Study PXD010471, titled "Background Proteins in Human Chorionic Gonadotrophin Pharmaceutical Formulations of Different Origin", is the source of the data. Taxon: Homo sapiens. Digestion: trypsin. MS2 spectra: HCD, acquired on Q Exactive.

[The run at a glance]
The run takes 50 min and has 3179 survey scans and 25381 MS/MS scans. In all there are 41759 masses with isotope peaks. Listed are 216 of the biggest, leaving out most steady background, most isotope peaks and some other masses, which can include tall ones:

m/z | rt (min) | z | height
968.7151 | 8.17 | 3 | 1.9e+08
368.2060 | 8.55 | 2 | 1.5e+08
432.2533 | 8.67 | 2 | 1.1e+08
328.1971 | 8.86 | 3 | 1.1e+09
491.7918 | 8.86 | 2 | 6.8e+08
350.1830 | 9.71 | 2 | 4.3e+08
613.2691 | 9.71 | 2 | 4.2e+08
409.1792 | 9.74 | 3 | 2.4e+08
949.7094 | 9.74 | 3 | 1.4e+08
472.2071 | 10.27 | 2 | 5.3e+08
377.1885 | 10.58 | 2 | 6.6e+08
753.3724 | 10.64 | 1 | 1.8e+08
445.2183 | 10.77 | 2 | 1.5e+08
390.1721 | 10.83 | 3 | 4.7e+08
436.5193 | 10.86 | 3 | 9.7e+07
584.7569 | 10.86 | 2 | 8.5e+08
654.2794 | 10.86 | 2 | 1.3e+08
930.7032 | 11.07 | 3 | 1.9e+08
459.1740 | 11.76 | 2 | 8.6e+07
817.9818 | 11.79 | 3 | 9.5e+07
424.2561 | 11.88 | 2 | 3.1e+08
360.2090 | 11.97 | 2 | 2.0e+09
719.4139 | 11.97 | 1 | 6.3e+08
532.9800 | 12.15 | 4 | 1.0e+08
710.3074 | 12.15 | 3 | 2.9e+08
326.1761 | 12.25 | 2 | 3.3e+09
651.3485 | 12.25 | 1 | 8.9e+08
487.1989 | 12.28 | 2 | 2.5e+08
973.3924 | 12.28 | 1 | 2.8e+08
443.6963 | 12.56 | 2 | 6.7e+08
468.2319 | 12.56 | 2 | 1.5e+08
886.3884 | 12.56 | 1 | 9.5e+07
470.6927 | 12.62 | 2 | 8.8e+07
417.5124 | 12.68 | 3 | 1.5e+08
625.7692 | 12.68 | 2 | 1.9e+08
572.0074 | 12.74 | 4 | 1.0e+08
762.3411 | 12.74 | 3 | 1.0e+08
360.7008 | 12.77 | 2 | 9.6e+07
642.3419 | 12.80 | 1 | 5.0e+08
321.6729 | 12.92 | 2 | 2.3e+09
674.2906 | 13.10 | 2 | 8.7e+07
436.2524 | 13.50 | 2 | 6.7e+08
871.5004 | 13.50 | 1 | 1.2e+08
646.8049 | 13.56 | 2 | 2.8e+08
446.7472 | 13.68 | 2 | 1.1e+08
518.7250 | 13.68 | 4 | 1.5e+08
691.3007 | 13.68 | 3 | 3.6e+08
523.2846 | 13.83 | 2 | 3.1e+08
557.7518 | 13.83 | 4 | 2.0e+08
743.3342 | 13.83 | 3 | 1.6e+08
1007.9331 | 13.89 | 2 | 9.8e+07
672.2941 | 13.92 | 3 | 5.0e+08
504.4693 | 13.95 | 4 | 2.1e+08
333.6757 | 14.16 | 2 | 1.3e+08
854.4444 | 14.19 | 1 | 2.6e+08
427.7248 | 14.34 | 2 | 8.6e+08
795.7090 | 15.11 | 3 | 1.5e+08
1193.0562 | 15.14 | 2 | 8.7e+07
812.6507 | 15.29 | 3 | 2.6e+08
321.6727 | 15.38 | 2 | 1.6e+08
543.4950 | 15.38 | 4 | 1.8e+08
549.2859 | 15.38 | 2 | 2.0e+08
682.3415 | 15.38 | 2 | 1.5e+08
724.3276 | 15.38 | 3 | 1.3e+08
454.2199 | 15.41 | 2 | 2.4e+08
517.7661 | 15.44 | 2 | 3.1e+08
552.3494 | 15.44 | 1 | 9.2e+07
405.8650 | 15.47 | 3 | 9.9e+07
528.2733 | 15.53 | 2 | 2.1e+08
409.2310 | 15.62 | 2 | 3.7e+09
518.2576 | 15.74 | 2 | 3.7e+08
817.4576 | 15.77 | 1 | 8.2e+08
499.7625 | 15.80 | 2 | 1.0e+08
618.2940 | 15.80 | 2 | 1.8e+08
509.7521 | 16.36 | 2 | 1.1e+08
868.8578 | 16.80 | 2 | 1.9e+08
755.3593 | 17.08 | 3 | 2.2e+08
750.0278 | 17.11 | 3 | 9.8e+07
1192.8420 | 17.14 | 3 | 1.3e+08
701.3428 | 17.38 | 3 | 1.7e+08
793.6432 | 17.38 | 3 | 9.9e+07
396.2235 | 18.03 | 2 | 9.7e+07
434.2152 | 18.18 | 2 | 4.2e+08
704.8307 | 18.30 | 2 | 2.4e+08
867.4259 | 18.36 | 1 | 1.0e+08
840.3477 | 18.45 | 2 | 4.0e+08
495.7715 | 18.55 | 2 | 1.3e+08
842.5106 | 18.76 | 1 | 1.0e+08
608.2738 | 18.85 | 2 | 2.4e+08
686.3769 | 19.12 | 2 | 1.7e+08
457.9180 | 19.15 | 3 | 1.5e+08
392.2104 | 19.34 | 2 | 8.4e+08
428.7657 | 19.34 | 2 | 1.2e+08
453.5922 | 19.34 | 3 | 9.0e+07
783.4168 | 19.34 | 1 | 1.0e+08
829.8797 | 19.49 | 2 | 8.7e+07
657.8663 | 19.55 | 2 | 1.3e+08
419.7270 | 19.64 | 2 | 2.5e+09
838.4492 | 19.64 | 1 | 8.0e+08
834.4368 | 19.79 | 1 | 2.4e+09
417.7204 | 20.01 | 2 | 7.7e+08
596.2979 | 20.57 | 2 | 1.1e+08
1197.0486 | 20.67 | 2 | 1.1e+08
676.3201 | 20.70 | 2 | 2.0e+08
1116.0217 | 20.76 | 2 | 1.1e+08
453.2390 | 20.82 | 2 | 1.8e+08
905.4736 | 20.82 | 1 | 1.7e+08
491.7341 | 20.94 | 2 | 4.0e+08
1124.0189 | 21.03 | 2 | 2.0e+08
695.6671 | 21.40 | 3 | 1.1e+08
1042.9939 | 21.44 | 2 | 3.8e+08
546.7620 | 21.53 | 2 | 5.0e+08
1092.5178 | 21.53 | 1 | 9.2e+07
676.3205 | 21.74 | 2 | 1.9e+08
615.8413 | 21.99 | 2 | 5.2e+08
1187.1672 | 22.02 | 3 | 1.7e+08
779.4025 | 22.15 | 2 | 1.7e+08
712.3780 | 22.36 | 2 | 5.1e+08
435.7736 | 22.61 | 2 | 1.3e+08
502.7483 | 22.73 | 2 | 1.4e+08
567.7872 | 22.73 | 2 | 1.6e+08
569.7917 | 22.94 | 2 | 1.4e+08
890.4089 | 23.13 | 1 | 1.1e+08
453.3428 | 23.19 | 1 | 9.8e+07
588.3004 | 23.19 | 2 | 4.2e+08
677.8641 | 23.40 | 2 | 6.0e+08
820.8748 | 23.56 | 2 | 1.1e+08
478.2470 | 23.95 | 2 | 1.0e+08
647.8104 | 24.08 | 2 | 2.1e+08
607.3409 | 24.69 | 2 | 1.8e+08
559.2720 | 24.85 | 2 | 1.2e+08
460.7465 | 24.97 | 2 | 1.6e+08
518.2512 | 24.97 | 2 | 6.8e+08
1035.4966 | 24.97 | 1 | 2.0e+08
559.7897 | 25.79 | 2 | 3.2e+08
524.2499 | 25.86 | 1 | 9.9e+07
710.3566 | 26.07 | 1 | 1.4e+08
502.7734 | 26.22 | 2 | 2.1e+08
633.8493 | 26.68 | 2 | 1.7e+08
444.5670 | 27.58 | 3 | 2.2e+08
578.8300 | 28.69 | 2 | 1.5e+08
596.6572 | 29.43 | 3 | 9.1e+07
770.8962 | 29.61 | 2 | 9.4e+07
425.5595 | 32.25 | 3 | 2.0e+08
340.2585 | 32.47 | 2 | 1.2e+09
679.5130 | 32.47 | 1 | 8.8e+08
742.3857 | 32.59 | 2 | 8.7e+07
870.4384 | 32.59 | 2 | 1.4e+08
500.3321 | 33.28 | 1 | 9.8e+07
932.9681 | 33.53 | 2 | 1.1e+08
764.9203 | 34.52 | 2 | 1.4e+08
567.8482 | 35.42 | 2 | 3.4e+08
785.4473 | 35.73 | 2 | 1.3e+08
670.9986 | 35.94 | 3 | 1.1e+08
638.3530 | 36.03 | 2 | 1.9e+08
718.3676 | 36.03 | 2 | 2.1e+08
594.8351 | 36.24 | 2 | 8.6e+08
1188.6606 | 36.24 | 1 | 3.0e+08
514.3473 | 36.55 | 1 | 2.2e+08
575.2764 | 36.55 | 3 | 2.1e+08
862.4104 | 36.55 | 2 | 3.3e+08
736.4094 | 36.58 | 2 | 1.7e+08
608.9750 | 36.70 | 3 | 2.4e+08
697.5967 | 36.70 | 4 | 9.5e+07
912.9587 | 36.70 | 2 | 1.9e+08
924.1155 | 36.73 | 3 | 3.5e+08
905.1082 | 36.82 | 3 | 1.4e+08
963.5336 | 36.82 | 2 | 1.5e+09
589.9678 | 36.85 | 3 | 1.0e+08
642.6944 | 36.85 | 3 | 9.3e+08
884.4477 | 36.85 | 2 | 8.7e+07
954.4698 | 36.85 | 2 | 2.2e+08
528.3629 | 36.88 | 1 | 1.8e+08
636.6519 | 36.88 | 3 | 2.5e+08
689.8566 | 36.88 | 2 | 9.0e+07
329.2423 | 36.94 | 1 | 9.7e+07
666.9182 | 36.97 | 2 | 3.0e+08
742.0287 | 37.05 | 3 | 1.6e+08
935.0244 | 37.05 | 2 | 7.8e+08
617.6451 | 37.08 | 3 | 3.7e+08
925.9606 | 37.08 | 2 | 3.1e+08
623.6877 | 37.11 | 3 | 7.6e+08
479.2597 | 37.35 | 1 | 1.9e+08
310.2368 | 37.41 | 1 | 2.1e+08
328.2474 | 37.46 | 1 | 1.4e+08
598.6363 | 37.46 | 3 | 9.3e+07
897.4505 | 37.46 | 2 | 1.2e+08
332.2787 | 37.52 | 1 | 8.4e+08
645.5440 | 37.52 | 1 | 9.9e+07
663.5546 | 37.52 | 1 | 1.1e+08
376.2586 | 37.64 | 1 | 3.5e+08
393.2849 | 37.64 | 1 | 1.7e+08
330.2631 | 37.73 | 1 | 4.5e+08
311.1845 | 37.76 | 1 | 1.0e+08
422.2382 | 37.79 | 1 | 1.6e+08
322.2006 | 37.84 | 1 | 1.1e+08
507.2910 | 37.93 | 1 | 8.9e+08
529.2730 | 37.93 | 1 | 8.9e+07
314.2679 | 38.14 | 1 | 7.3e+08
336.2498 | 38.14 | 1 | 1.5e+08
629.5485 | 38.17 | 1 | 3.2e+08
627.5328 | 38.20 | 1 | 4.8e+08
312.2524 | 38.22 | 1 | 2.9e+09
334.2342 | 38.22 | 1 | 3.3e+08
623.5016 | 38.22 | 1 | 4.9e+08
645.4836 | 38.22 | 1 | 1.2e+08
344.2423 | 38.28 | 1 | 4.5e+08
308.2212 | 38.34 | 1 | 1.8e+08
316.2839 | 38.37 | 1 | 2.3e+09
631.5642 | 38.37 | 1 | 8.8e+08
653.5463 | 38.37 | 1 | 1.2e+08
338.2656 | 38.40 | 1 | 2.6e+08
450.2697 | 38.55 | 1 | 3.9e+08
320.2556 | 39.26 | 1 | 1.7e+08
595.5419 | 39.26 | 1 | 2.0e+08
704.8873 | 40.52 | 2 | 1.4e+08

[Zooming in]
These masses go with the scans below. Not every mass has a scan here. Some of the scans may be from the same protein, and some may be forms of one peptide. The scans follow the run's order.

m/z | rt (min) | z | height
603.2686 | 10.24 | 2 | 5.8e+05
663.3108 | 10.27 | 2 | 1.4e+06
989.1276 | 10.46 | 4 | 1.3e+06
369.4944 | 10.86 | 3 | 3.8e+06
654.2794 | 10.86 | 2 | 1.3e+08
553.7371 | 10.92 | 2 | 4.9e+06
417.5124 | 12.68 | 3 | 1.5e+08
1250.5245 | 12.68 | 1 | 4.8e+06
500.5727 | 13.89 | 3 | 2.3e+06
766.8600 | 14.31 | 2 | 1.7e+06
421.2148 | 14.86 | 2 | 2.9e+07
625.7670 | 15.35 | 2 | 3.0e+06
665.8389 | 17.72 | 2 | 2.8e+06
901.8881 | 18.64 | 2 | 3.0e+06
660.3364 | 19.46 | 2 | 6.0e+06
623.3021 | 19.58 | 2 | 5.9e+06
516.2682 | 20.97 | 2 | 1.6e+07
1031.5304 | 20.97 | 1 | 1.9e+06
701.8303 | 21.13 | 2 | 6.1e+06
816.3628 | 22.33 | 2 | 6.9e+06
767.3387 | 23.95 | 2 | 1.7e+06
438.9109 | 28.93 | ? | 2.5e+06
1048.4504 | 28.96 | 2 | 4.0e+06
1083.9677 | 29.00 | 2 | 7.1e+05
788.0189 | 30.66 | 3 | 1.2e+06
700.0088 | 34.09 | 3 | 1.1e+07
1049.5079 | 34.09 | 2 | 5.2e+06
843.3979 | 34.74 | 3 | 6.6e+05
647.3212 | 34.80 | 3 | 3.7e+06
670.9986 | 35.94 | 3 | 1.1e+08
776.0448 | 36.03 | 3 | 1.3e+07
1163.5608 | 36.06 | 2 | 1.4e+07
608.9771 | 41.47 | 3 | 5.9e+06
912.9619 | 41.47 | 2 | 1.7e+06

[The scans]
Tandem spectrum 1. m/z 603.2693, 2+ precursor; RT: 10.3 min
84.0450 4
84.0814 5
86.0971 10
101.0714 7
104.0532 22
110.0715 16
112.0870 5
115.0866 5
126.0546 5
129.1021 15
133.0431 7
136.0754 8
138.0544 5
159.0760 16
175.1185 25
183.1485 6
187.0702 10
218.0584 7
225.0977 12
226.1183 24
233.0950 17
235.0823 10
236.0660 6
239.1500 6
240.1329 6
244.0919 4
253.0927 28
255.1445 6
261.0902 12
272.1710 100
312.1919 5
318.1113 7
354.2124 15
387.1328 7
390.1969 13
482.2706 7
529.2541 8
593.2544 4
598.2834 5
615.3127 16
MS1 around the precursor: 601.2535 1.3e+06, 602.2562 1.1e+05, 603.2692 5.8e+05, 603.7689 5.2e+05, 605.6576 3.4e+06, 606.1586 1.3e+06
Ranking:
1) MEGC[Carbamidomethyl]IPQKQD, probability 70%
Fragment annotation:
- imm(E-H2O), 84.0450
- imm(K-NH3), 84.0814
- imm(L/I), 86.0971
- imm(Q), 101.0714
- imm(M), 104.0532
- imm(C(cam)), 133.0431
- a2, 233.0950
- y2-H2O, 244.0919
- b2, 261.0902
- b3, 318.1113
- PQK internal, 354.2124
- y3, 390.1969
- PQKQ internal, 482.2706
- y5-NH3, 598.2834
- y5, 615.3127

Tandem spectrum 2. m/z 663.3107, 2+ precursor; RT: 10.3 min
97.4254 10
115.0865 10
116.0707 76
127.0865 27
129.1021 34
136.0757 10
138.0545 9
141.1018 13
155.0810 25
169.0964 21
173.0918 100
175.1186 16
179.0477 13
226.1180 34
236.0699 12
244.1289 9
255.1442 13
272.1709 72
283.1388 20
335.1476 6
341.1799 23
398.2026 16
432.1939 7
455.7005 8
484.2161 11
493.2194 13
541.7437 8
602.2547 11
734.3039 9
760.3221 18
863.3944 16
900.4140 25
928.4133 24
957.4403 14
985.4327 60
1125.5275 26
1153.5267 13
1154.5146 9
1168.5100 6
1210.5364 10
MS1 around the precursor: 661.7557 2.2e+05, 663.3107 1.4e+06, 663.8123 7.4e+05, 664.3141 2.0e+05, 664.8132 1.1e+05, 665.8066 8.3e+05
Ranking:
1) SGDRGETGPAGPAGP, probability 99%
Fragment annotation:
- y1, 116.0707
- PA-CO internal, 141.1018
- y2-H2O, 155.0810
- PA internal, 169.0964
- y2, 173.0918
- y3-H2O, 226.1180
- y3, 244.1289
- GPAG internal, 283.1388
- y4, 341.1799
- y5, 398.2026
- b10-H2O++, 455.7005
- b11-H2O++, 484.2161
- b11++, 493.2194
- b12++, 541.7437
- b6, 602.2547
- b8, 760.3221
- a10, 900.4140
- b10, 928.4133
- a11, 957.4403
- b11, 985.4327
- a13, 1125.5275
- b13, 1153.5267
- b14, 1210.5364

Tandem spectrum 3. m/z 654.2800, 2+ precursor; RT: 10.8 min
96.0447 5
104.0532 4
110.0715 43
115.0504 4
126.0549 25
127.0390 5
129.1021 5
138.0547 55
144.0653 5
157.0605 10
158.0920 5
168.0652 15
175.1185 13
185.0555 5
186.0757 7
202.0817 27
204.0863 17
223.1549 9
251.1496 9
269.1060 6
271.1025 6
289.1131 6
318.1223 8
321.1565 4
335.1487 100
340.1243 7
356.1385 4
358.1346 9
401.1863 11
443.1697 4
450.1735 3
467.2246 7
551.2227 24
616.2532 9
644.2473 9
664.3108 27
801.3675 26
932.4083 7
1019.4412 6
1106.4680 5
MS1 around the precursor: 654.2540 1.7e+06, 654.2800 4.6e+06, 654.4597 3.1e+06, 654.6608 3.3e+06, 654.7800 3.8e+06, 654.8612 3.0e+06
Ranking:
1) SNSSMHITDC[Carbamidomethyl]R, probability 99%
Fragment annotation:
- imm(M), 104.0532
- imm(H), 110.0715
- y1-NH3, 158.0920
- y1, 175.1185
- b2-NH3, 185.0555
- b2, 202.0817
- HI-CO internal, 223.1549
- HI internal, 251.1496
- MH internal, 269.1060
- b3-H2O, 271.1025
- b3, 289.1131
- y2-NH3, 318.1223
- y2, 335.1487
- SMH internal, 356.1385
- b4-H2O, 358.1346
- y6++, 401.1863
- SSMH internal, 443.1697
- y3, 450.1735
- HITD internal, 467.2246
- y4, 551.2227
- a6, 616.2532
- b6, 644.2473
- y5, 664.3108
- y6, 801.3675
- y7, 932.4083
- y8, 1019.4412
- y9, 1106.4680

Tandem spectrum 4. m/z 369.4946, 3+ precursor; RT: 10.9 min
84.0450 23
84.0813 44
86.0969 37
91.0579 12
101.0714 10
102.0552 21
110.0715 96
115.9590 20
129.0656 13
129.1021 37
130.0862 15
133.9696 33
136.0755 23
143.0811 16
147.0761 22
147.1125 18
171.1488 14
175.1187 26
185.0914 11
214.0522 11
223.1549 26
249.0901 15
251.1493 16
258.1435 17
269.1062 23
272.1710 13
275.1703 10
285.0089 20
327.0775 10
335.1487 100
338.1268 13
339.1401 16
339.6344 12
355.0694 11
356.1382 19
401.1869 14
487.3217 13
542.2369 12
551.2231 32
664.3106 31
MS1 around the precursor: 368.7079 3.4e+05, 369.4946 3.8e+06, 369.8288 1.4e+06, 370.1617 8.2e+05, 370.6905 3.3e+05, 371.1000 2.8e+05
Compared with scan 3, this peptide measures about 201.08 Da lighter. The two peak together, so the shorter may have broken off the longer in the ion source. Recurring here: that scan's y1, y2, y4, y5 and y6++.
Ranking:
1) SSMHITDC[Carbamidomethyl]R, probability 99%
Fragment annotation:
- imm(L/I), 86.0969
- imm(H), 110.0715
- a2, 147.0761
- y1, 175.1187
- y2, 335.1487
- SMH-H2O internal, 338.1268
- SMH internal, 356.1382
- y6++, 401.1869
- y4, 551.2231
- y5, 664.3106

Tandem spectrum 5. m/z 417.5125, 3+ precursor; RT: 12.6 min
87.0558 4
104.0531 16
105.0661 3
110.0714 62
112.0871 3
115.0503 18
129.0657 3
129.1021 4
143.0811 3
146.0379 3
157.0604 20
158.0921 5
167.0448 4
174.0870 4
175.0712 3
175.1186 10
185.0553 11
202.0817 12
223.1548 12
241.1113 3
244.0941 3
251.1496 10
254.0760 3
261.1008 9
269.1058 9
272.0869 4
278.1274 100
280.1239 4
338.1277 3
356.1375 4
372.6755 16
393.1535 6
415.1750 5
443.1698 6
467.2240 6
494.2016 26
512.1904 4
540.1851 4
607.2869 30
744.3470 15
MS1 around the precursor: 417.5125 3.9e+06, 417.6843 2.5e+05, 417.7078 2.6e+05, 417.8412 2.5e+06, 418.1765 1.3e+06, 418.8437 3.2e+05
Compared with scan 3, the neutral mass is about 57.03 Da lighter. Shared peaks include that scan's b2 and y1. Shifted by that mass: that scan's y2 to 278.1274, y3 to 393.1535, y4 to 494.2016, y5 to 607.2869, y6 to 744.3470.
Ranking:
1) SNSSMHITDCR, probability 99%
Fragment annotation:
- imm(N), 87.0558
- imm(M), 104.0531
- imm(H), 110.0714
- imm(R-NH3), 112.0871
- SS-H2O internal, 157.0604
- y1-NH3, 158.0921
- a2, 174.0870
- SS internal, 175.0712
- y1, 175.1186
- b2-NH3, 185.0553
- b2, 202.0817
- HI-CO internal, 223.1548
- MH-CO internal, 241.1113
- HI internal, 251.1496
- y2-NH3, 261.1008
- MH internal, 269.1058
- b3-NH3, 272.0869
- y2, 278.1274
- SMH-H2O internal, 338.1277
- SMH internal, 356.1375
- y6++, 372.6755
- y3, 393.1535
- SSMH internal, 443.1698
- HITD internal, 467.2240
- y4, 494.2016
- y5, 607.2869
- y6, 744.3470

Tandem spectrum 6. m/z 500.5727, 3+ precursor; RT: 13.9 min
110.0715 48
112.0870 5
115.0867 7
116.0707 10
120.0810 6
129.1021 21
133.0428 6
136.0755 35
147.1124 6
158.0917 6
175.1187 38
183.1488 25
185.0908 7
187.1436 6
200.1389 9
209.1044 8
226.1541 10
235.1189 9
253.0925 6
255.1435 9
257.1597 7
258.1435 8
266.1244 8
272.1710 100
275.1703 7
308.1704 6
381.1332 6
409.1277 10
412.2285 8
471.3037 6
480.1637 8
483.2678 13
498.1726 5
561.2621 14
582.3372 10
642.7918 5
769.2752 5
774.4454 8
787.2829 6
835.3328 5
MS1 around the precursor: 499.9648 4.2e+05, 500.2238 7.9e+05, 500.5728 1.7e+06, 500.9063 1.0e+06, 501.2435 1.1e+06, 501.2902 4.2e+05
Ranking:
1) ECGHAYSGIVAHQK, probability 90%
Fragment annotation:
- imm(H), 110.0715
- y1-H2O, 129.1021
- imm(Y), 136.0755
- y1, 147.1124
- y2-H2O, 257.1597
- y2-NH3, 258.1435
- GHA internal, 266.1244
- y2, 275.1703
- VAH internal, 308.1704
- b4-H2O, 409.1277
- y3, 412.2285
- b5-H2O, 480.1637
- y4, 483.2678
- b5, 498.1726
- y5, 582.3372
- b8-H2O, 787.2829

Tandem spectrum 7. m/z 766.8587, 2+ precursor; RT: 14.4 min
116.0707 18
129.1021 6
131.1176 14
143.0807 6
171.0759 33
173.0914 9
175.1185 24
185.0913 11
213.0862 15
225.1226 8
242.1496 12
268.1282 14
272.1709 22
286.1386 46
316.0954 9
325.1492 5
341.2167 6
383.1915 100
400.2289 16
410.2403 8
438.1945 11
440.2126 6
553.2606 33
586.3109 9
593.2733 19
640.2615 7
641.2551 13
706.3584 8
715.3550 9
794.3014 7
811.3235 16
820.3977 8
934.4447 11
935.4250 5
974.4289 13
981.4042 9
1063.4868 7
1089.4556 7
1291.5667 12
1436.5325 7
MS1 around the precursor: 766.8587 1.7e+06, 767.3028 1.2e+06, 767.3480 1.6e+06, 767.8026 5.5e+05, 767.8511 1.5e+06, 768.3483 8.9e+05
Ranking:
1) LQNNENNISCVER, probability 99%
Fragment annotation:
- y1, 175.1185
- b2-NH3, 225.1226
- b2, 242.1496
- y5, 593.2733
- y6, 706.3584
- y7, 820.3977
- y8, 934.4447
- y9, 1063.4868
- y11, 1291.5667

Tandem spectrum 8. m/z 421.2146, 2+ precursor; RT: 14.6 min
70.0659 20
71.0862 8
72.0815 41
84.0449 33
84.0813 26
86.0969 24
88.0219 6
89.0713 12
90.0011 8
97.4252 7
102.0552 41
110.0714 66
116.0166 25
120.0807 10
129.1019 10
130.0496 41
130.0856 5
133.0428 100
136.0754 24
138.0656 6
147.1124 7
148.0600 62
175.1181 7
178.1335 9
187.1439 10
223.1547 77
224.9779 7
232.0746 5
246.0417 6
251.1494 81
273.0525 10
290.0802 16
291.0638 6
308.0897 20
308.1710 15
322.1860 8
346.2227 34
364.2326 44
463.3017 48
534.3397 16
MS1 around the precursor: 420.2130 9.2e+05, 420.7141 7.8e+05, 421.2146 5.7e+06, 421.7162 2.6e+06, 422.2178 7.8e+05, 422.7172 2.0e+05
Ranking:
1) HIIVAC[Carbamidomethyl]E, probability 98%
Fragment annotation:
- imm(V), 72.0815
- imm(E-H2O), 84.0449
- imm(L/I), 86.0969
- imm(E), 102.0552
- imm(H), 110.0714
- y1-H2O, 130.0496
- imm(C(cam)), 133.0428
- y1, 148.0600
- a2, 223.1547
- AC[Carbamidomethyl] internal, 232.0746
- b2, 251.1494
- y2-H2O, 290.0802
- y2, 308.0897
- b3-H2O, 346.2227
- b3, 364.2326
- b4, 463.3017
- b5, 534.3397

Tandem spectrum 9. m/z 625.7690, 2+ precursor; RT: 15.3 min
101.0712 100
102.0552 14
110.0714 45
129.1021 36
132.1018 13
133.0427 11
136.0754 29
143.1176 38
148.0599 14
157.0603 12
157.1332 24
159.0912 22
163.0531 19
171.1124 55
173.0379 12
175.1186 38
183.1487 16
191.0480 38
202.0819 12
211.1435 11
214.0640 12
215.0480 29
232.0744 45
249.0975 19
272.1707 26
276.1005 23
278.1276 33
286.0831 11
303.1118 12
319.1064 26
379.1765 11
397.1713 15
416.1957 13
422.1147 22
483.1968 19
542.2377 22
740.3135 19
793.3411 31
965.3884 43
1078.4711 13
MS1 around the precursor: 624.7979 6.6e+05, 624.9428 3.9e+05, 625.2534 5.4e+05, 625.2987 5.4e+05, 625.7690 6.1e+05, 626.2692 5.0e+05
Ranking: unassigned

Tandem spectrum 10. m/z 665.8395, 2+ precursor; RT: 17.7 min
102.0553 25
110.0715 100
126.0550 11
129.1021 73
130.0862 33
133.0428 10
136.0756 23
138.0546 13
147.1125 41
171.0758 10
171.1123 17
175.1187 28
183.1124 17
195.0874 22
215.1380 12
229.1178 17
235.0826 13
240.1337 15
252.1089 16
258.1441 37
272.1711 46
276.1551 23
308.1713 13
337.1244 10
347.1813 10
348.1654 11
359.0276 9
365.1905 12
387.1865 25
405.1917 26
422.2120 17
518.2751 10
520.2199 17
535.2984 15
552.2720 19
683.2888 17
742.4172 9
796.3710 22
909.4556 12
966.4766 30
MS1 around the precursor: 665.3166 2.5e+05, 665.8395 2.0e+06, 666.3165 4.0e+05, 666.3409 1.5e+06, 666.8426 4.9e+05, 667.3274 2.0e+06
Ranking:
1) INHGILYDEEK, probability 99%
Fragment annotation:
- imm(E), 102.0553
- imm(H), 110.0715
- y1-H2O, 129.1021
- y1-NH3, 130.0862
- imm(Y), 136.0756
- y1, 147.1125
- GI internal, 171.1123
- HG internal, 195.0874
- NH internal, 252.1089
- y2-H2O, 258.1441
- y2, 276.1551
- HGI internal, 308.1713
- b3-H2O, 347.1813
- b3-NH3, 348.1654
- b3, 365.1905
- y3-H2O, 387.1865
- b4, 422.2120
- b5-NH3, 518.2751
- y4, 520.2199
- b5, 535.2984
- y9++, 552.2720
- y5, 683.2888
- y6, 796.3710
- y7, 909.4556
- y8, 966.4766

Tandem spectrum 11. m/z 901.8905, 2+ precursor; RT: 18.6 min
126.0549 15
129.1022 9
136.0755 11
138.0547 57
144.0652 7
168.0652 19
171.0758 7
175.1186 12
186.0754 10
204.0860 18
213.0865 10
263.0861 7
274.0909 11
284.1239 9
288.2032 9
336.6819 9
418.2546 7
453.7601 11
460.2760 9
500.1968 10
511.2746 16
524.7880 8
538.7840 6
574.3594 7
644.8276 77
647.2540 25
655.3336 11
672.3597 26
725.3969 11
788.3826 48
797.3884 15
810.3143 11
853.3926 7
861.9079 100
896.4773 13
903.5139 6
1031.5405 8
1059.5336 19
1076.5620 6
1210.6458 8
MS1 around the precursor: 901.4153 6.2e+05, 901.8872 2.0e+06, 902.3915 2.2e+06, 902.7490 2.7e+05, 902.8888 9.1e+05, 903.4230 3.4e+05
Ranking:
1) KQC[Carbamidomethyl]EPDYYLDEADR with an M+1 precursor, probability 45%
2) RC[Carbamidomethyl]C[Carbamidomethyl]YRC[Carbamidomethyl]SIGENNGR with an M+1 precursor, probability 15%
More than one sequence is compatible with the scan.
Fragment annotation (top candidate):
- imm(Y), 136.0755
- y1, 175.1186

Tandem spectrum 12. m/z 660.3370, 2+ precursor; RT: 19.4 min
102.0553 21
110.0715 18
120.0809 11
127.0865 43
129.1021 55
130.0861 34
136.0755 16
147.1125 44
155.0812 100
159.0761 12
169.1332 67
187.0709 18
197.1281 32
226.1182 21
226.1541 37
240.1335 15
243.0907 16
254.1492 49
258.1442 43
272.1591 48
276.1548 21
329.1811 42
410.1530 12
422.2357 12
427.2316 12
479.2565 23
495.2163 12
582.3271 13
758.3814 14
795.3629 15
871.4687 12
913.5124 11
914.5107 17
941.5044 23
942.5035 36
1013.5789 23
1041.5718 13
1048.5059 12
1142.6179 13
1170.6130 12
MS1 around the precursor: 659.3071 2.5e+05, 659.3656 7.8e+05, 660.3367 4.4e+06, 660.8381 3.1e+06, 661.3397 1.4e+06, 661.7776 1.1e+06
Ranking:
1) GETGPAGPAGPVGPVG, probability 90%
Fragment annotation:
- imm(E), 102.0553
- a2, 159.0761
- b2, 187.0709
- y3-H2O, 254.1492
- y3, 272.1591
- y4, 329.1811
- b6-H2O, 495.2163
- y7, 582.3271
- b10, 795.3629
- b13, 1048.5059

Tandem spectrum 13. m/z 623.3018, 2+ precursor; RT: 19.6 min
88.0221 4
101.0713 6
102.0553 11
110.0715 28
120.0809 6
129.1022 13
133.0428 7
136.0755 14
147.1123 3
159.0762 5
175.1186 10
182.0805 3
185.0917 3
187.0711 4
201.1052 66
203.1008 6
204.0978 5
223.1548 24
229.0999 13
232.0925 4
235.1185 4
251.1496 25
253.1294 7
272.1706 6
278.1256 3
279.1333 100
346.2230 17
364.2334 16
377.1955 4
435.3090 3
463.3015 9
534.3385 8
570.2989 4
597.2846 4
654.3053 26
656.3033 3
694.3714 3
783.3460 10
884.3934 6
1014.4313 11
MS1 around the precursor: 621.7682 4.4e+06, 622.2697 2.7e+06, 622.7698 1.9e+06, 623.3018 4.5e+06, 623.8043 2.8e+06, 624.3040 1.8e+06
Relative to scan 8, this peptide measures about 404.17 Da heavier. The peaks in common include that scan's b2, b3, b4 and b5.
Ranking:
1) HIIVAC[Carbamidomethyl]EGSPY, probability 99%
Fragment annotation:
- imm(E), 102.0553
- imm(H), 110.0715
- imm(C(cam)), 133.0428
- imm(Y), 136.0755
- EG-CO internal, 159.0762
- y1, 182.0805
- SP internal, 185.0917
- EG internal, 187.0711
- a2, 223.1548
- b2, 251.1496
- y2, 279.1333
- b3-H2O, 346.2230
- b3, 364.2334
- a4, 435.3090
- b4, 463.3015
- b5, 534.3385
- b6, 694.3714

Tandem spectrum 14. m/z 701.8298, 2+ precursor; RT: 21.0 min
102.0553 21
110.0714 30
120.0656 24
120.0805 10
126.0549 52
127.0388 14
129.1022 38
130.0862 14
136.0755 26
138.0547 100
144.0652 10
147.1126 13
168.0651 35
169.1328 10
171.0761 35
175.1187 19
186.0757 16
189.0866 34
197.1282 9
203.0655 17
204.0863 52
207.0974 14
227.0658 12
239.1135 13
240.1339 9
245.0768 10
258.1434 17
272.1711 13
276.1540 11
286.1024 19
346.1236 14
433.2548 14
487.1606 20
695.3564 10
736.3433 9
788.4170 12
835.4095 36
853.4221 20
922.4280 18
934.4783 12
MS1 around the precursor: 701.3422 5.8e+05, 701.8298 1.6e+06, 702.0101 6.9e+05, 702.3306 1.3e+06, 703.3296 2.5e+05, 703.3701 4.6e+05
Ranking:
1) VPVHFDASVEDST, probability 99%
Fragment annotation:
- y1-H2O, 102.0553
- imm(H), 110.0714
- y1, 120.0656
- imm(F), 120.0805
- a2, 169.1328
- y2-H2O, 189.0866
- b2, 197.1282
- y2, 207.0974
- ASV-H2O internal, 240.1339
- ASV internal, 258.1434
- b4, 433.2548
- b6, 695.3564
- b8-H2O, 835.4095
- b8, 853.4221
- b9-H2O, 934.4783

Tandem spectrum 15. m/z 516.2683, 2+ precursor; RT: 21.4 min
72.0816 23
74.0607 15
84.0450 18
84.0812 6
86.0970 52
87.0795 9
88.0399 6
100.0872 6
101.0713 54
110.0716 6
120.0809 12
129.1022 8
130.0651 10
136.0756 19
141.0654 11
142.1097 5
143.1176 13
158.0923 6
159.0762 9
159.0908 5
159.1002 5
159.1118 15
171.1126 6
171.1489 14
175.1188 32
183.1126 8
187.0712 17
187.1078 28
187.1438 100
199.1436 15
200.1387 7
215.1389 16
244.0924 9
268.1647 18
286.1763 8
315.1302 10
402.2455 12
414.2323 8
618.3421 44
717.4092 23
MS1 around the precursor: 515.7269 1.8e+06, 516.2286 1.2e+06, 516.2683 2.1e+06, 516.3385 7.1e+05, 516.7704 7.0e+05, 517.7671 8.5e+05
Ranking:
1) ADQVCINLR, probability 99%
Fragment annotation:
- imm(V), 72.0816
- imm(Q-NH3), 84.0450
- imm(L/I), 86.0970
- imm(D), 88.0399
- imm(Q), 101.0713
- y1-NH3, 158.0923
- a2, 159.0762
- y1, 175.1188
- b2, 187.0712
- b3, 315.1302
- y3, 402.2455
- y5, 618.3421
- y6, 717.4092

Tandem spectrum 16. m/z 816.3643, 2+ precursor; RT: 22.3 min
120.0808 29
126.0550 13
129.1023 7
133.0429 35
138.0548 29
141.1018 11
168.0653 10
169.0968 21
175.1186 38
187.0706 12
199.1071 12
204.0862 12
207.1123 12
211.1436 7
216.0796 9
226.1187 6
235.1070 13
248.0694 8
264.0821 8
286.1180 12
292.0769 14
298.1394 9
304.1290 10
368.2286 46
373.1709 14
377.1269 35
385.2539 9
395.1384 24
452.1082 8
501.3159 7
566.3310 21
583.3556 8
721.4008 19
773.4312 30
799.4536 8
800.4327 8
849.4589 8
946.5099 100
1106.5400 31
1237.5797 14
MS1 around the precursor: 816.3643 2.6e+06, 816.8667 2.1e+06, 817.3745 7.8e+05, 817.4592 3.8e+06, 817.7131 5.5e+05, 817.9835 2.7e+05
Ranking:
1) FSC[Carbamidomethyl]MC[Carbamidomethyl]PQGYQVVR, probability 99%
Fragment annotation:
- imm(F), 120.0808
- imm(C(cam)), 133.0429
- y1, 175.1186
- a2, 207.1123
- PQ internal, 226.1187
- b2, 235.1070
- SC[Carbamidomethyl] internal, 248.0694
- C[Carbamidomethyl]M-CO internal, 264.0821
- C[Carbamidomethyl]M internal, 292.0769
- b3-H2O, 377.1269
- b3, 395.1384
- C[Carbamidomethyl]MC[Carbamidomethyl] internal, 452.1082
- y4, 501.3159
- y6, 721.4008
- y7, 849.4589
- y8, 946.5099
- y9, 1106.5400
- y10, 1237.5797

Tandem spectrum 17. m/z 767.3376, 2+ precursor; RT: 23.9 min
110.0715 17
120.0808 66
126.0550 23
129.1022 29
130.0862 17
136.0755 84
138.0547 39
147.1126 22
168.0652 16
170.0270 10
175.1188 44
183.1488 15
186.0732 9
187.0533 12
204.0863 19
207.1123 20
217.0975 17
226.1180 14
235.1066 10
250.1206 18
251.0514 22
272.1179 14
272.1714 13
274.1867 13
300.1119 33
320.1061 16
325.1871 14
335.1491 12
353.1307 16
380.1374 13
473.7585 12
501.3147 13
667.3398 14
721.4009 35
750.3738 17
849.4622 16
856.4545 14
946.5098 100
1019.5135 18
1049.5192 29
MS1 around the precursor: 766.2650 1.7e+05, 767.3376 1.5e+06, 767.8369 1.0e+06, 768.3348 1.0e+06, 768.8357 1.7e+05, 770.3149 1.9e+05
Against scan 16, the neutral mass is about 98.05 Da lighter. The peaks in common include scan 16's b2, y1, y4, y6, y7 and y8.
Ranking:
1) FSCM[Oxidation]CPQGYQVVR, probability 99%
Fragment annotation:
- imm(F), 120.0808
- imm(Y), 136.0755
- y1, 175.1188
- a2, 207.1123
- b2-H2O, 217.0975
- PQ internal, 226.1180
- b2, 235.1066
- CM[Oxidation] internal, 251.0514
- y2, 274.1867
- b3-H2O, 320.1061
- y8++, 473.7585
- y4, 501.3147
- y6, 721.4009
- y7, 849.4622
- y8, 946.5098
- y9, 1049.5192

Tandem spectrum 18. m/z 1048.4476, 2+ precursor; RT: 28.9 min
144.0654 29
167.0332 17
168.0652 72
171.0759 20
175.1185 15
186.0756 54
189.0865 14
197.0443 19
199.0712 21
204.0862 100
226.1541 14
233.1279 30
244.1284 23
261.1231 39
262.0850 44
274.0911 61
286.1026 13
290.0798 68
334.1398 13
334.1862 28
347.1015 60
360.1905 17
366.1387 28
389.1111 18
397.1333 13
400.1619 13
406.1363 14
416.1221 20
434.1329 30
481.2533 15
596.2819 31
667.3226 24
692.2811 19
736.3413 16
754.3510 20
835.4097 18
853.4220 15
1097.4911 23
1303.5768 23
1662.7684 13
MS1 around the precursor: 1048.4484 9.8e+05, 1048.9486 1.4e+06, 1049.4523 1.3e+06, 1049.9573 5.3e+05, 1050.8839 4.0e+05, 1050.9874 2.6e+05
Ranking:
1) C[Carbamidomethyl]EGSPYVPVHFDASVEDST, probability 60%
Fragment annotation:
- y2-H2O, 189.0865
- a2, 262.0850
- b2, 290.0798
- FDA internal, 334.1398
- PVH internal, 334.1862
- b3, 347.1015
- PYV internal, 360.1905
- HFD internal, 400.1619
- a4, 406.1363
- b4-H2O, 416.1221
- b4, 434.1329
- PVHF internal, 481.2533
- PVHFD internal, 596.2819
- PVHFDA internal, 667.3226
- y12, 1303.5768
- y15, 1662.7684

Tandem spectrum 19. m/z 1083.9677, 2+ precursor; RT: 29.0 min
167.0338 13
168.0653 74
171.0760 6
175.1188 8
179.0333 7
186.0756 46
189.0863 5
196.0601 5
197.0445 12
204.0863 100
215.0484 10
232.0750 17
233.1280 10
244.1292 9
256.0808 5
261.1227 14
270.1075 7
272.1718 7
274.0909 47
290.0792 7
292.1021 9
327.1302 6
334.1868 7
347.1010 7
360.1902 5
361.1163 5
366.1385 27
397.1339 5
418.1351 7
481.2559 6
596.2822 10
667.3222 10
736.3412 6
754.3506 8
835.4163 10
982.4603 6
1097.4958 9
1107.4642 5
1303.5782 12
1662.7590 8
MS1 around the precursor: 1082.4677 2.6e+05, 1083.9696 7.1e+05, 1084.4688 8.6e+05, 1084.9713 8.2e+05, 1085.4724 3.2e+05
Ranking:
1) AC[Carbamidomethyl]EGSPYVPVHFDASVEDST, probability 90%
Fragment annotation:
- y2-H2O, 189.0863
- b2, 232.0750
- b3, 361.1163
- b4, 418.1351
- y10, 1107.4642
- y12, 1303.5782
- y15, 1662.7590

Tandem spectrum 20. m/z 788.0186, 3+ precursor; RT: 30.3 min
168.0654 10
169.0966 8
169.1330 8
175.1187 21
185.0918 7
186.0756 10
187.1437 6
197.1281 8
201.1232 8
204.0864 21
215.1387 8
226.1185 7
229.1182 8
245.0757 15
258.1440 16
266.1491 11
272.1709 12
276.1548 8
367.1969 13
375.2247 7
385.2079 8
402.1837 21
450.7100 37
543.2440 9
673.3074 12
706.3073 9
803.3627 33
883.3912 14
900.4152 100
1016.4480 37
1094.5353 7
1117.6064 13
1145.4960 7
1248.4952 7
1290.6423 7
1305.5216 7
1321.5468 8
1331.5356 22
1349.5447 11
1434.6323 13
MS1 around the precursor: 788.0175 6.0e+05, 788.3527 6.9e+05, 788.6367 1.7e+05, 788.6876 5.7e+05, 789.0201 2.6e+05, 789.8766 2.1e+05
Ranking:
1) RGEQCVDIDECTIPPYCHQR, probability 99%
Fragment annotation:
- y1, 175.1187
- TI-CO internal, 187.1437
- TI-H2O internal, 197.1281
- DI-CO internal, 201.1232
- TI internal, 215.1387
- DI internal, 229.1182
- DE internal, 245.0757
- y6++, 402.1837
- y7++, 450.7100
- y4, 543.2440
- b6, 673.3074
- y5, 706.3073
- y6, 803.3627
- y7-NH3, 883.3912
- y7, 900.4152
- b9, 1016.4480
- b10, 1145.4960
- b11, 1248.4952
- a12, 1321.5468
- b12-H2O, 1331.5356
- b12, 1349.5447

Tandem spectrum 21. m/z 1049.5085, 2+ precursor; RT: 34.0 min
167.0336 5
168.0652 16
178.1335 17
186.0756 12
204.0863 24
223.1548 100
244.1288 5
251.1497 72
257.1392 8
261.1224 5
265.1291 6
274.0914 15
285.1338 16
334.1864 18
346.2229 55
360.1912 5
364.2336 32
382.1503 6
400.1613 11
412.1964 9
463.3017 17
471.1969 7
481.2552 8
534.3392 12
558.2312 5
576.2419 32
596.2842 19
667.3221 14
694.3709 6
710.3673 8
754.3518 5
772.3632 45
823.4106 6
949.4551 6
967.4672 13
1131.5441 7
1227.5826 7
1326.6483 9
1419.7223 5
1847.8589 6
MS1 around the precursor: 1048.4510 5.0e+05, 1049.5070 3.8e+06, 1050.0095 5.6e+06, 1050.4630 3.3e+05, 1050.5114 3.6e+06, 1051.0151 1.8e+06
Compared with scan 13, the neutral mass is about 852.41 Da heavier. Recurring here: scan 13's b2, b3, b4, b5 and b6. Moved by the same mass: scan 13's y2 to 1131.5441 (y10 here).
Ranking:
1) HIIVAC[Carbamidomethyl]EGSPYVPVHFDAS, probability 99%
Fragment annotation:
- a2, 223.1548
- b2, 251.1497
- HF-CO internal, 257.1392
- PY internal, 261.1224
- HF internal, 285.1338
- PVH internal, 334.1864
- b3-H2O, 346.2229
- PYV internal, 360.1912
- b3, 364.2336
- HFD internal, 400.1613
- b4, 463.3017
- HFDA internal, 471.1969
- PVHF internal, 481.2552
- b5, 534.3392
- y5-H2O, 558.2312
- y5, 576.2419
- PVHFD internal, 596.2842
- PVHFDA internal, 667.3221
- b6, 694.3709
- y7-H2O, 754.3518
- y7, 772.3632
- b7, 823.4106
- b9-H2O, 949.4551
- b9, 967.4672
- y10, 1131.5441
- b11, 1227.5826
- b12, 1326.6483
- y17, 1847.8589

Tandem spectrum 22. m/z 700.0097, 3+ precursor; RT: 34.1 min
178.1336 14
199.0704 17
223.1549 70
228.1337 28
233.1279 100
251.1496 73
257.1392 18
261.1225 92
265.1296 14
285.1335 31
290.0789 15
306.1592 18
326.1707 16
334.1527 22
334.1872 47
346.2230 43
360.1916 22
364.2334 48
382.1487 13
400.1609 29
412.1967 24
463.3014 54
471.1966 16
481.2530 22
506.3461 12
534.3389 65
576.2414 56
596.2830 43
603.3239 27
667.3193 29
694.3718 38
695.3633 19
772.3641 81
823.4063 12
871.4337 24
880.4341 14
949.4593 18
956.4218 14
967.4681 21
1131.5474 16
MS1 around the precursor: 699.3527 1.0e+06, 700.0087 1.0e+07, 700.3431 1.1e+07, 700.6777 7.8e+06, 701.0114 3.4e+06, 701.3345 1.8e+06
The same neutral mass as scan 21, in a different charge state and at about the same time. The peaks in common include that scan's b4, b5, b6, b7, b9, y5, y7 and y10.
Ranking:
1) HIIVAC[Carbamidomethyl]EGSPYVPVHFDAS, probability 99%
Fragment annotation:
- a2, 223.1549
- PY-CO internal, 233.1279
- b2, 251.1496
- HF-CO internal, 257.1392
- PY internal, 261.1225
- HF internal, 285.1335
- C[Carbamidomethyl]E internal, 290.0789
- PVH internal, 334.1872
- b3-H2O, 346.2230
- PYV internal, 360.1916
- b3, 364.2334
- HFD internal, 400.1609
- b4, 463.3014
- HFDA internal, 471.1966
- PVHF internal, 481.2530
- a5, 506.3461
- b5, 534.3389
- y5, 576.2414
- PVHFD internal, 596.2830
- PVHFDA internal, 667.3193
- b6, 694.3718
- y7, 772.3641
- b7, 823.4063
- y8, 871.4337
- b8, 880.4341
- b9-H2O, 949.4593
- b9, 967.4681
- y10, 1131.5474

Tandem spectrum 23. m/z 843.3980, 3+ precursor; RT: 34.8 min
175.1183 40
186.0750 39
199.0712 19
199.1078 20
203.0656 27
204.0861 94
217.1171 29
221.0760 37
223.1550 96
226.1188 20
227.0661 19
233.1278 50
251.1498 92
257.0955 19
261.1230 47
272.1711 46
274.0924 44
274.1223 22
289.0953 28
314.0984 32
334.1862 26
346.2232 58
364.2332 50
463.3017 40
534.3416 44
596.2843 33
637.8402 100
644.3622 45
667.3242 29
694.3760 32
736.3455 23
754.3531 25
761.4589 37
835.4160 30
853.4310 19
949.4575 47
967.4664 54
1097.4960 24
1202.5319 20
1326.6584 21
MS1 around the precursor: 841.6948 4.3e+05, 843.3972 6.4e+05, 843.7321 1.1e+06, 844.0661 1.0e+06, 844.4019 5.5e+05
Relative to scan 22, the neutral mass is about 430.16 Da heavier. The peaks in common include scan 22's b2, b3, b4, b5, b6 and b9. Moved by the same mass: that scan's y7 to 1202.5319 (y11 here).
Ranking:
1) HIIVAC[Carbamidomethyl]EGSPYVPVHFDASVEDS, probability 90%
Fragment annotation:
- y2-H2O, 203.0656
- y2, 221.0760
- a2, 223.1550
- b2, 251.1498
- PVH internal, 334.1862
- b3-H2O, 346.2232
- b3, 364.2332
- b4, 463.3017
- b5, 534.3416
- PVHFD internal, 596.2843
- PVHFDA internal, 667.3242
- b6, 694.3760
- b9-H2O, 949.4575
- b9, 967.4664
- y11, 1202.5319
- b12, 1326.6584

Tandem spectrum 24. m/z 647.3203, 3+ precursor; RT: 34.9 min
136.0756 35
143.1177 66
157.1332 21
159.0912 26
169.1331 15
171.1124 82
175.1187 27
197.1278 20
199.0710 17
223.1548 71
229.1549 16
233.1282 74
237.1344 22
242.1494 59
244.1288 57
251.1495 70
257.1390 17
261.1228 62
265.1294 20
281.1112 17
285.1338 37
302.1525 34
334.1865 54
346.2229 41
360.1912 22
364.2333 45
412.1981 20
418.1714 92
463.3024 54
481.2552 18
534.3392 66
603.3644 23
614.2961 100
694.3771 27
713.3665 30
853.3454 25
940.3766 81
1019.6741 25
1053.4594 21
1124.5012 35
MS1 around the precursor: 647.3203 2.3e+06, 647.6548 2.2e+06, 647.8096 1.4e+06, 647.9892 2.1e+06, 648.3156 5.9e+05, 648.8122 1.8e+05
Relative to scan 21, this peptide measures about 158.06 Da lighter. Shared peaks include scan 21's b2, b3, b4, b5 and b6. Moved by the same mass: that scan's y5 to 418.1714 (y3 here), y7 to 614.2961 (y5 here).
Ranking:
1) HIIVAC[Carbamidomethyl]EGSPYVPVHFD, probability 99%
Fragment annotation:
- imm(Y), 136.0756
- a2, 223.1548
- b2, 251.1495
- y2, 281.1112
- PVH internal, 334.1865
- b3-H2O, 346.2229
- PYV internal, 360.1912
- b3, 364.2333
- y3, 418.1714
- b4, 463.3024
- PVHF internal, 481.2552
- b5, 534.3392
- y5, 614.2961
- b6, 694.3771
- y6, 713.3665

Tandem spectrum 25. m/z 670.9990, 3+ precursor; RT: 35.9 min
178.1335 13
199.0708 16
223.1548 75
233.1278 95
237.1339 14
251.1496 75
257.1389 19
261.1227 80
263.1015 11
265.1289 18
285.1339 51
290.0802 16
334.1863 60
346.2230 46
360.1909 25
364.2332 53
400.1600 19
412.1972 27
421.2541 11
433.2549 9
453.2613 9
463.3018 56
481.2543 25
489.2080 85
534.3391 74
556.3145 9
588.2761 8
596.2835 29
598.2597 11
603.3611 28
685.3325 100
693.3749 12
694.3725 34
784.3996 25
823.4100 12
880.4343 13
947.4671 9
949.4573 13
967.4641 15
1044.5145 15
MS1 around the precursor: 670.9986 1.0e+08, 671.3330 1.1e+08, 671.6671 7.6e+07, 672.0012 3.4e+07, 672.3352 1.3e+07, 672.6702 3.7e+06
Relative to scan 24, this peptide measures about 71.04 Da heavier. Shared peaks include that scan's b2, b3, b4, b5 and b6. Shifted by that mass: that scan's y3 to 489.2080 (y4 here), y5 to 685.3325 (y6 here), y6 to 784.3996 (y7 here).
Ranking:
1) HIIVAC[Carbamidomethyl]EGSPYVPVHFDA, probability 99%
Fragment annotation:
- a2, 223.1548
- PY-CO internal, 233.1278
- VH internal, 237.1339
- b2, 251.1496
- HF-CO internal, 257.1389
- PY internal, 261.1227
- FD internal, 263.1015
- HF internal, 285.1339
- C[Carbamidomethyl]E internal, 290.0802
- PVH internal, 334.1863
- b3-H2O, 346.2230
- PYV internal, 360.1909
- b3, 364.2332
- HFD internal, 400.1600
- VPVH internal, 433.2549
- b4, 463.3018
- PVHF internal, 481.2543
- y4, 489.2080
- b5, 534.3391
- PYVPV internal, 556.3145
- y5, 588.2761
- PVHFD internal, 596.2835
- y6, 685.3325
- PYVPVH internal, 693.3749
- b6, 694.3725
- y7, 784.3996
- b7, 823.4100
- b8, 880.4343
- y8, 947.4671
- b9-H2O, 949.4573
- b9, 967.4641
- y9, 1044.5145

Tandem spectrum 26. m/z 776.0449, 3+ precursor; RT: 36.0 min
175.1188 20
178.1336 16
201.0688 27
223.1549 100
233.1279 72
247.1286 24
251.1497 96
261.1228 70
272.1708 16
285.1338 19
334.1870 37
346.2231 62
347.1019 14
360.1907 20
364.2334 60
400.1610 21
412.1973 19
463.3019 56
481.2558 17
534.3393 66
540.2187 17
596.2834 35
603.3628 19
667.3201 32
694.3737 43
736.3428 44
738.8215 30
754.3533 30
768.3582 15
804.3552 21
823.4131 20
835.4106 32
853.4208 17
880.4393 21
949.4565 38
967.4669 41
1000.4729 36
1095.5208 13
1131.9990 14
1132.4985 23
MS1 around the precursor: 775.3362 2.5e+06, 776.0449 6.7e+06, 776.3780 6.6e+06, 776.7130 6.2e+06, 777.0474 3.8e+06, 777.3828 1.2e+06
Compared with scan 23, the neutral mass is about 202.06 Da lighter. Shared peaks include that scan's b2, b3, b4, b5, b6 and b9. Moved by the same mass: that scan's y11 to 1000.4729 (y9 here).
Ranking:
1) HIIVAC[Carbamidomethyl]EGSPYVPVHFDASVE, probability 99%
Fragment annotation:
- a2, 223.1549
- PY-CO internal, 233.1279
- y2, 247.1286
- b2, 251.1497
- PY internal, 261.1228
- HF internal, 285.1338
- PVH internal, 334.1870
- b3-H2O, 346.2231
- C[Carbamidomethyl]EG internal, 347.1019
- PYV internal, 360.1907
- b3, 364.2334
- HFD internal, 400.1610
- b4, 463.3019
- PVHF internal, 481.2558
- b5, 534.3393
- PVHFD internal, 596.2834
- PVHFDA internal, 667.3201
- b6, 694.3737
- y7, 804.3552
- b7, 823.4131
- b8, 880.4393
- b9-H2O, 949.4565
- b9, 967.4669
- y9, 1000.4729

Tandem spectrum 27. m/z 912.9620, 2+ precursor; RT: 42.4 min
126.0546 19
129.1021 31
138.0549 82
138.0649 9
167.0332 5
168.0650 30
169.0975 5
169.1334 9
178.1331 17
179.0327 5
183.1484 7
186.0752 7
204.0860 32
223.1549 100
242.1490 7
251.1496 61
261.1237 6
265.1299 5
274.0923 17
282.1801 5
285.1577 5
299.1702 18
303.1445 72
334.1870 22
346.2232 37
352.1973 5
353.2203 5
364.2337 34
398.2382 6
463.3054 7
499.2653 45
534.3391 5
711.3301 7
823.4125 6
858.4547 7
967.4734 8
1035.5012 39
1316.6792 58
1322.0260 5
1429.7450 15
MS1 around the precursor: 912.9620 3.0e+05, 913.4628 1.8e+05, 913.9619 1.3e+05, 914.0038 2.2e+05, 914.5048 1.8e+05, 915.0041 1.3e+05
Against scan 24, this peptide measures about 115.03 Da lighter. Shared peaks include that scan's b2, b3, b4 and b5. Moved by the same mass: scan 24's y3 to 303.1445 (y2 here), y5 to 499.2653 (y4 here).
Ranking:
1) HIIVAC[Carbamidomethyl]EGSPYVPVHF, probability 99%
Fragment annotation:
- a2, 223.1549
- b2, 251.1496
- PY internal, 261.1237
- y2, 303.1445
- PVH internal, 334.1870
- b3-H2O, 346.2232
- b3, 364.2337
- b4, 463.3054
- y4, 499.2653
- b5, 534.3391
- b7, 823.4125
- y7, 858.4547
- b9, 967.4734

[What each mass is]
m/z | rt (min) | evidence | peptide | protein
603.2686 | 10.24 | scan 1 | MEGC[Carbamidomethyl]IPQKQD (uncertain) | FAM3C, if the peptide is right
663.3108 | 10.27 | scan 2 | SGDRGETGPAGPAGP | COL1A1
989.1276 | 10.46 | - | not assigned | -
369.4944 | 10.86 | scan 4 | SSMHITDC[Carbamidomethyl]R | RNASE1
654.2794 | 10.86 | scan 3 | SNSSMHITDC[Carbamidomethyl]R | RNASE1
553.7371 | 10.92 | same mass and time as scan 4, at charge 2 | SSMHITDC[Carbamidomethyl]R | RNASE1
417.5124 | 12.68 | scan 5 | SNSSMHITDCR | RNASE1
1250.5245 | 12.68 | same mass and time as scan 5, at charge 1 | SNSSMHITDCR | RNASE1
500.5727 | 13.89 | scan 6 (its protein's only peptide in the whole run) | ECGHAYSGIVAHQK | CXCL16 (rests on one peptide)
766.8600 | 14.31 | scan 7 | LQNNENNISCVER | CFHR1 (or a close relative)
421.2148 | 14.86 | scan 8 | HIIVAC[Carbamidomethyl]E | RNASE1
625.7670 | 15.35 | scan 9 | not assigned | -
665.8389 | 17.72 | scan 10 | INHGILYDEEK | CFHR1 (or a close relative)
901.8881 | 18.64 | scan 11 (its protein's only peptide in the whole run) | KQC[Carbamidomethyl]EPDYYLDEADR with an M+1 precursor (only a guess) | TNFRSF8, if the peptide is right (rests on one peptide)
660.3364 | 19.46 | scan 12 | GETGPAGPAGPVGPVG | COL1A1
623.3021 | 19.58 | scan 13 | HIIVAC[Carbamidomethyl]EGSPY | RNASE1
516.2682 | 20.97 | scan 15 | ADQVCINLR | EFEMP1
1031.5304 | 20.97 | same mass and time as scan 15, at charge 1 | ADQVCINLR | EFEMP1
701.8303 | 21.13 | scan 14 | VPVHFDASVEDST | RNASE1
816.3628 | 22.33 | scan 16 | FSC[Carbamidomethyl]MC[Carbamidomethyl]PQGYQVVR | EFEMP1
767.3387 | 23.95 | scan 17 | FSCM[Oxidation]CPQGYQVVR | EFEMP1
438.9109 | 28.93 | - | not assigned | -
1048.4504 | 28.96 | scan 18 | C[Carbamidomethyl]EGSPYVPVHFDASVEDST (uncertain) | RNASE1, if the peptide is right
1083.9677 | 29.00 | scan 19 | AC[Carbamidomethyl]EGSPYVPVHFDASVEDST | RNASE1
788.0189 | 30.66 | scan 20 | RGEQCVDIDECTIPPYCHQR | EFEMP1
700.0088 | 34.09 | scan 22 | HIIVAC[Carbamidomethyl]EGSPYVPVHFDAS | RNASE1
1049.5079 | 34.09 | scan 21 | HIIVAC[Carbamidomethyl]EGSPYVPVHFDAS | RNASE1
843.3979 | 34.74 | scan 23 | HIIVAC[Carbamidomethyl]EGSPYVPVHFDASVEDS | RNASE1
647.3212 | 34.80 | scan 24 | HIIVAC[Carbamidomethyl]EGSPYVPVHFD | RNASE1
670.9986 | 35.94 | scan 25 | HIIVAC[Carbamidomethyl]EGSPYVPVHFDA | RNASE1
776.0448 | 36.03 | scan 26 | HIIVAC[Carbamidomethyl]EGSPYVPVHFDASVE | RNASE1
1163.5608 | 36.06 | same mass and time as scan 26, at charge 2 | HIIVAC[Carbamidomethyl]EGSPYVPVHFDASVE | RNASE1
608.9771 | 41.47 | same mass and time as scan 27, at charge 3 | HIIVAC[Carbamidomethyl]EGSPYVPVHF | RNASE1
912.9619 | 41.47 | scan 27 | HIIVAC[Carbamidomethyl]EGSPYVPVHF | RNASE1

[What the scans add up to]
- Scans 2 and 12: 2 peptides of Collagen alpha-1(I) chain (COL1A1, P02452). These scans cover residues 1063-1082 of its 1464 residues.
- Scans 3, 4, 5, 8, 13, 14, 19, 21, 22, 23, 24, 25, 26 and 27: 12 peptides of Ribonuclease pancreatic (RNASE1, P07998). These scans cover residues 103-113 and 133-156 of its 156 residues. Scan 18 may belong here too.
- Scans 7 and 10: 2 peptides of Complement factor H-related protein 1 (CFHR1, Q03591). These scans cover residues 28-38 and 120-132 of its 330 residues. Each could also come from a close relative.
- Scans 15, 16, 17 and 20: 3 peptides of EGF-containing fibulin-like extracellular matrix protein 1 (EFEMP1, Q12805). These scans cover residues 186-194, 208-227 and 316-328 of its 493 residues.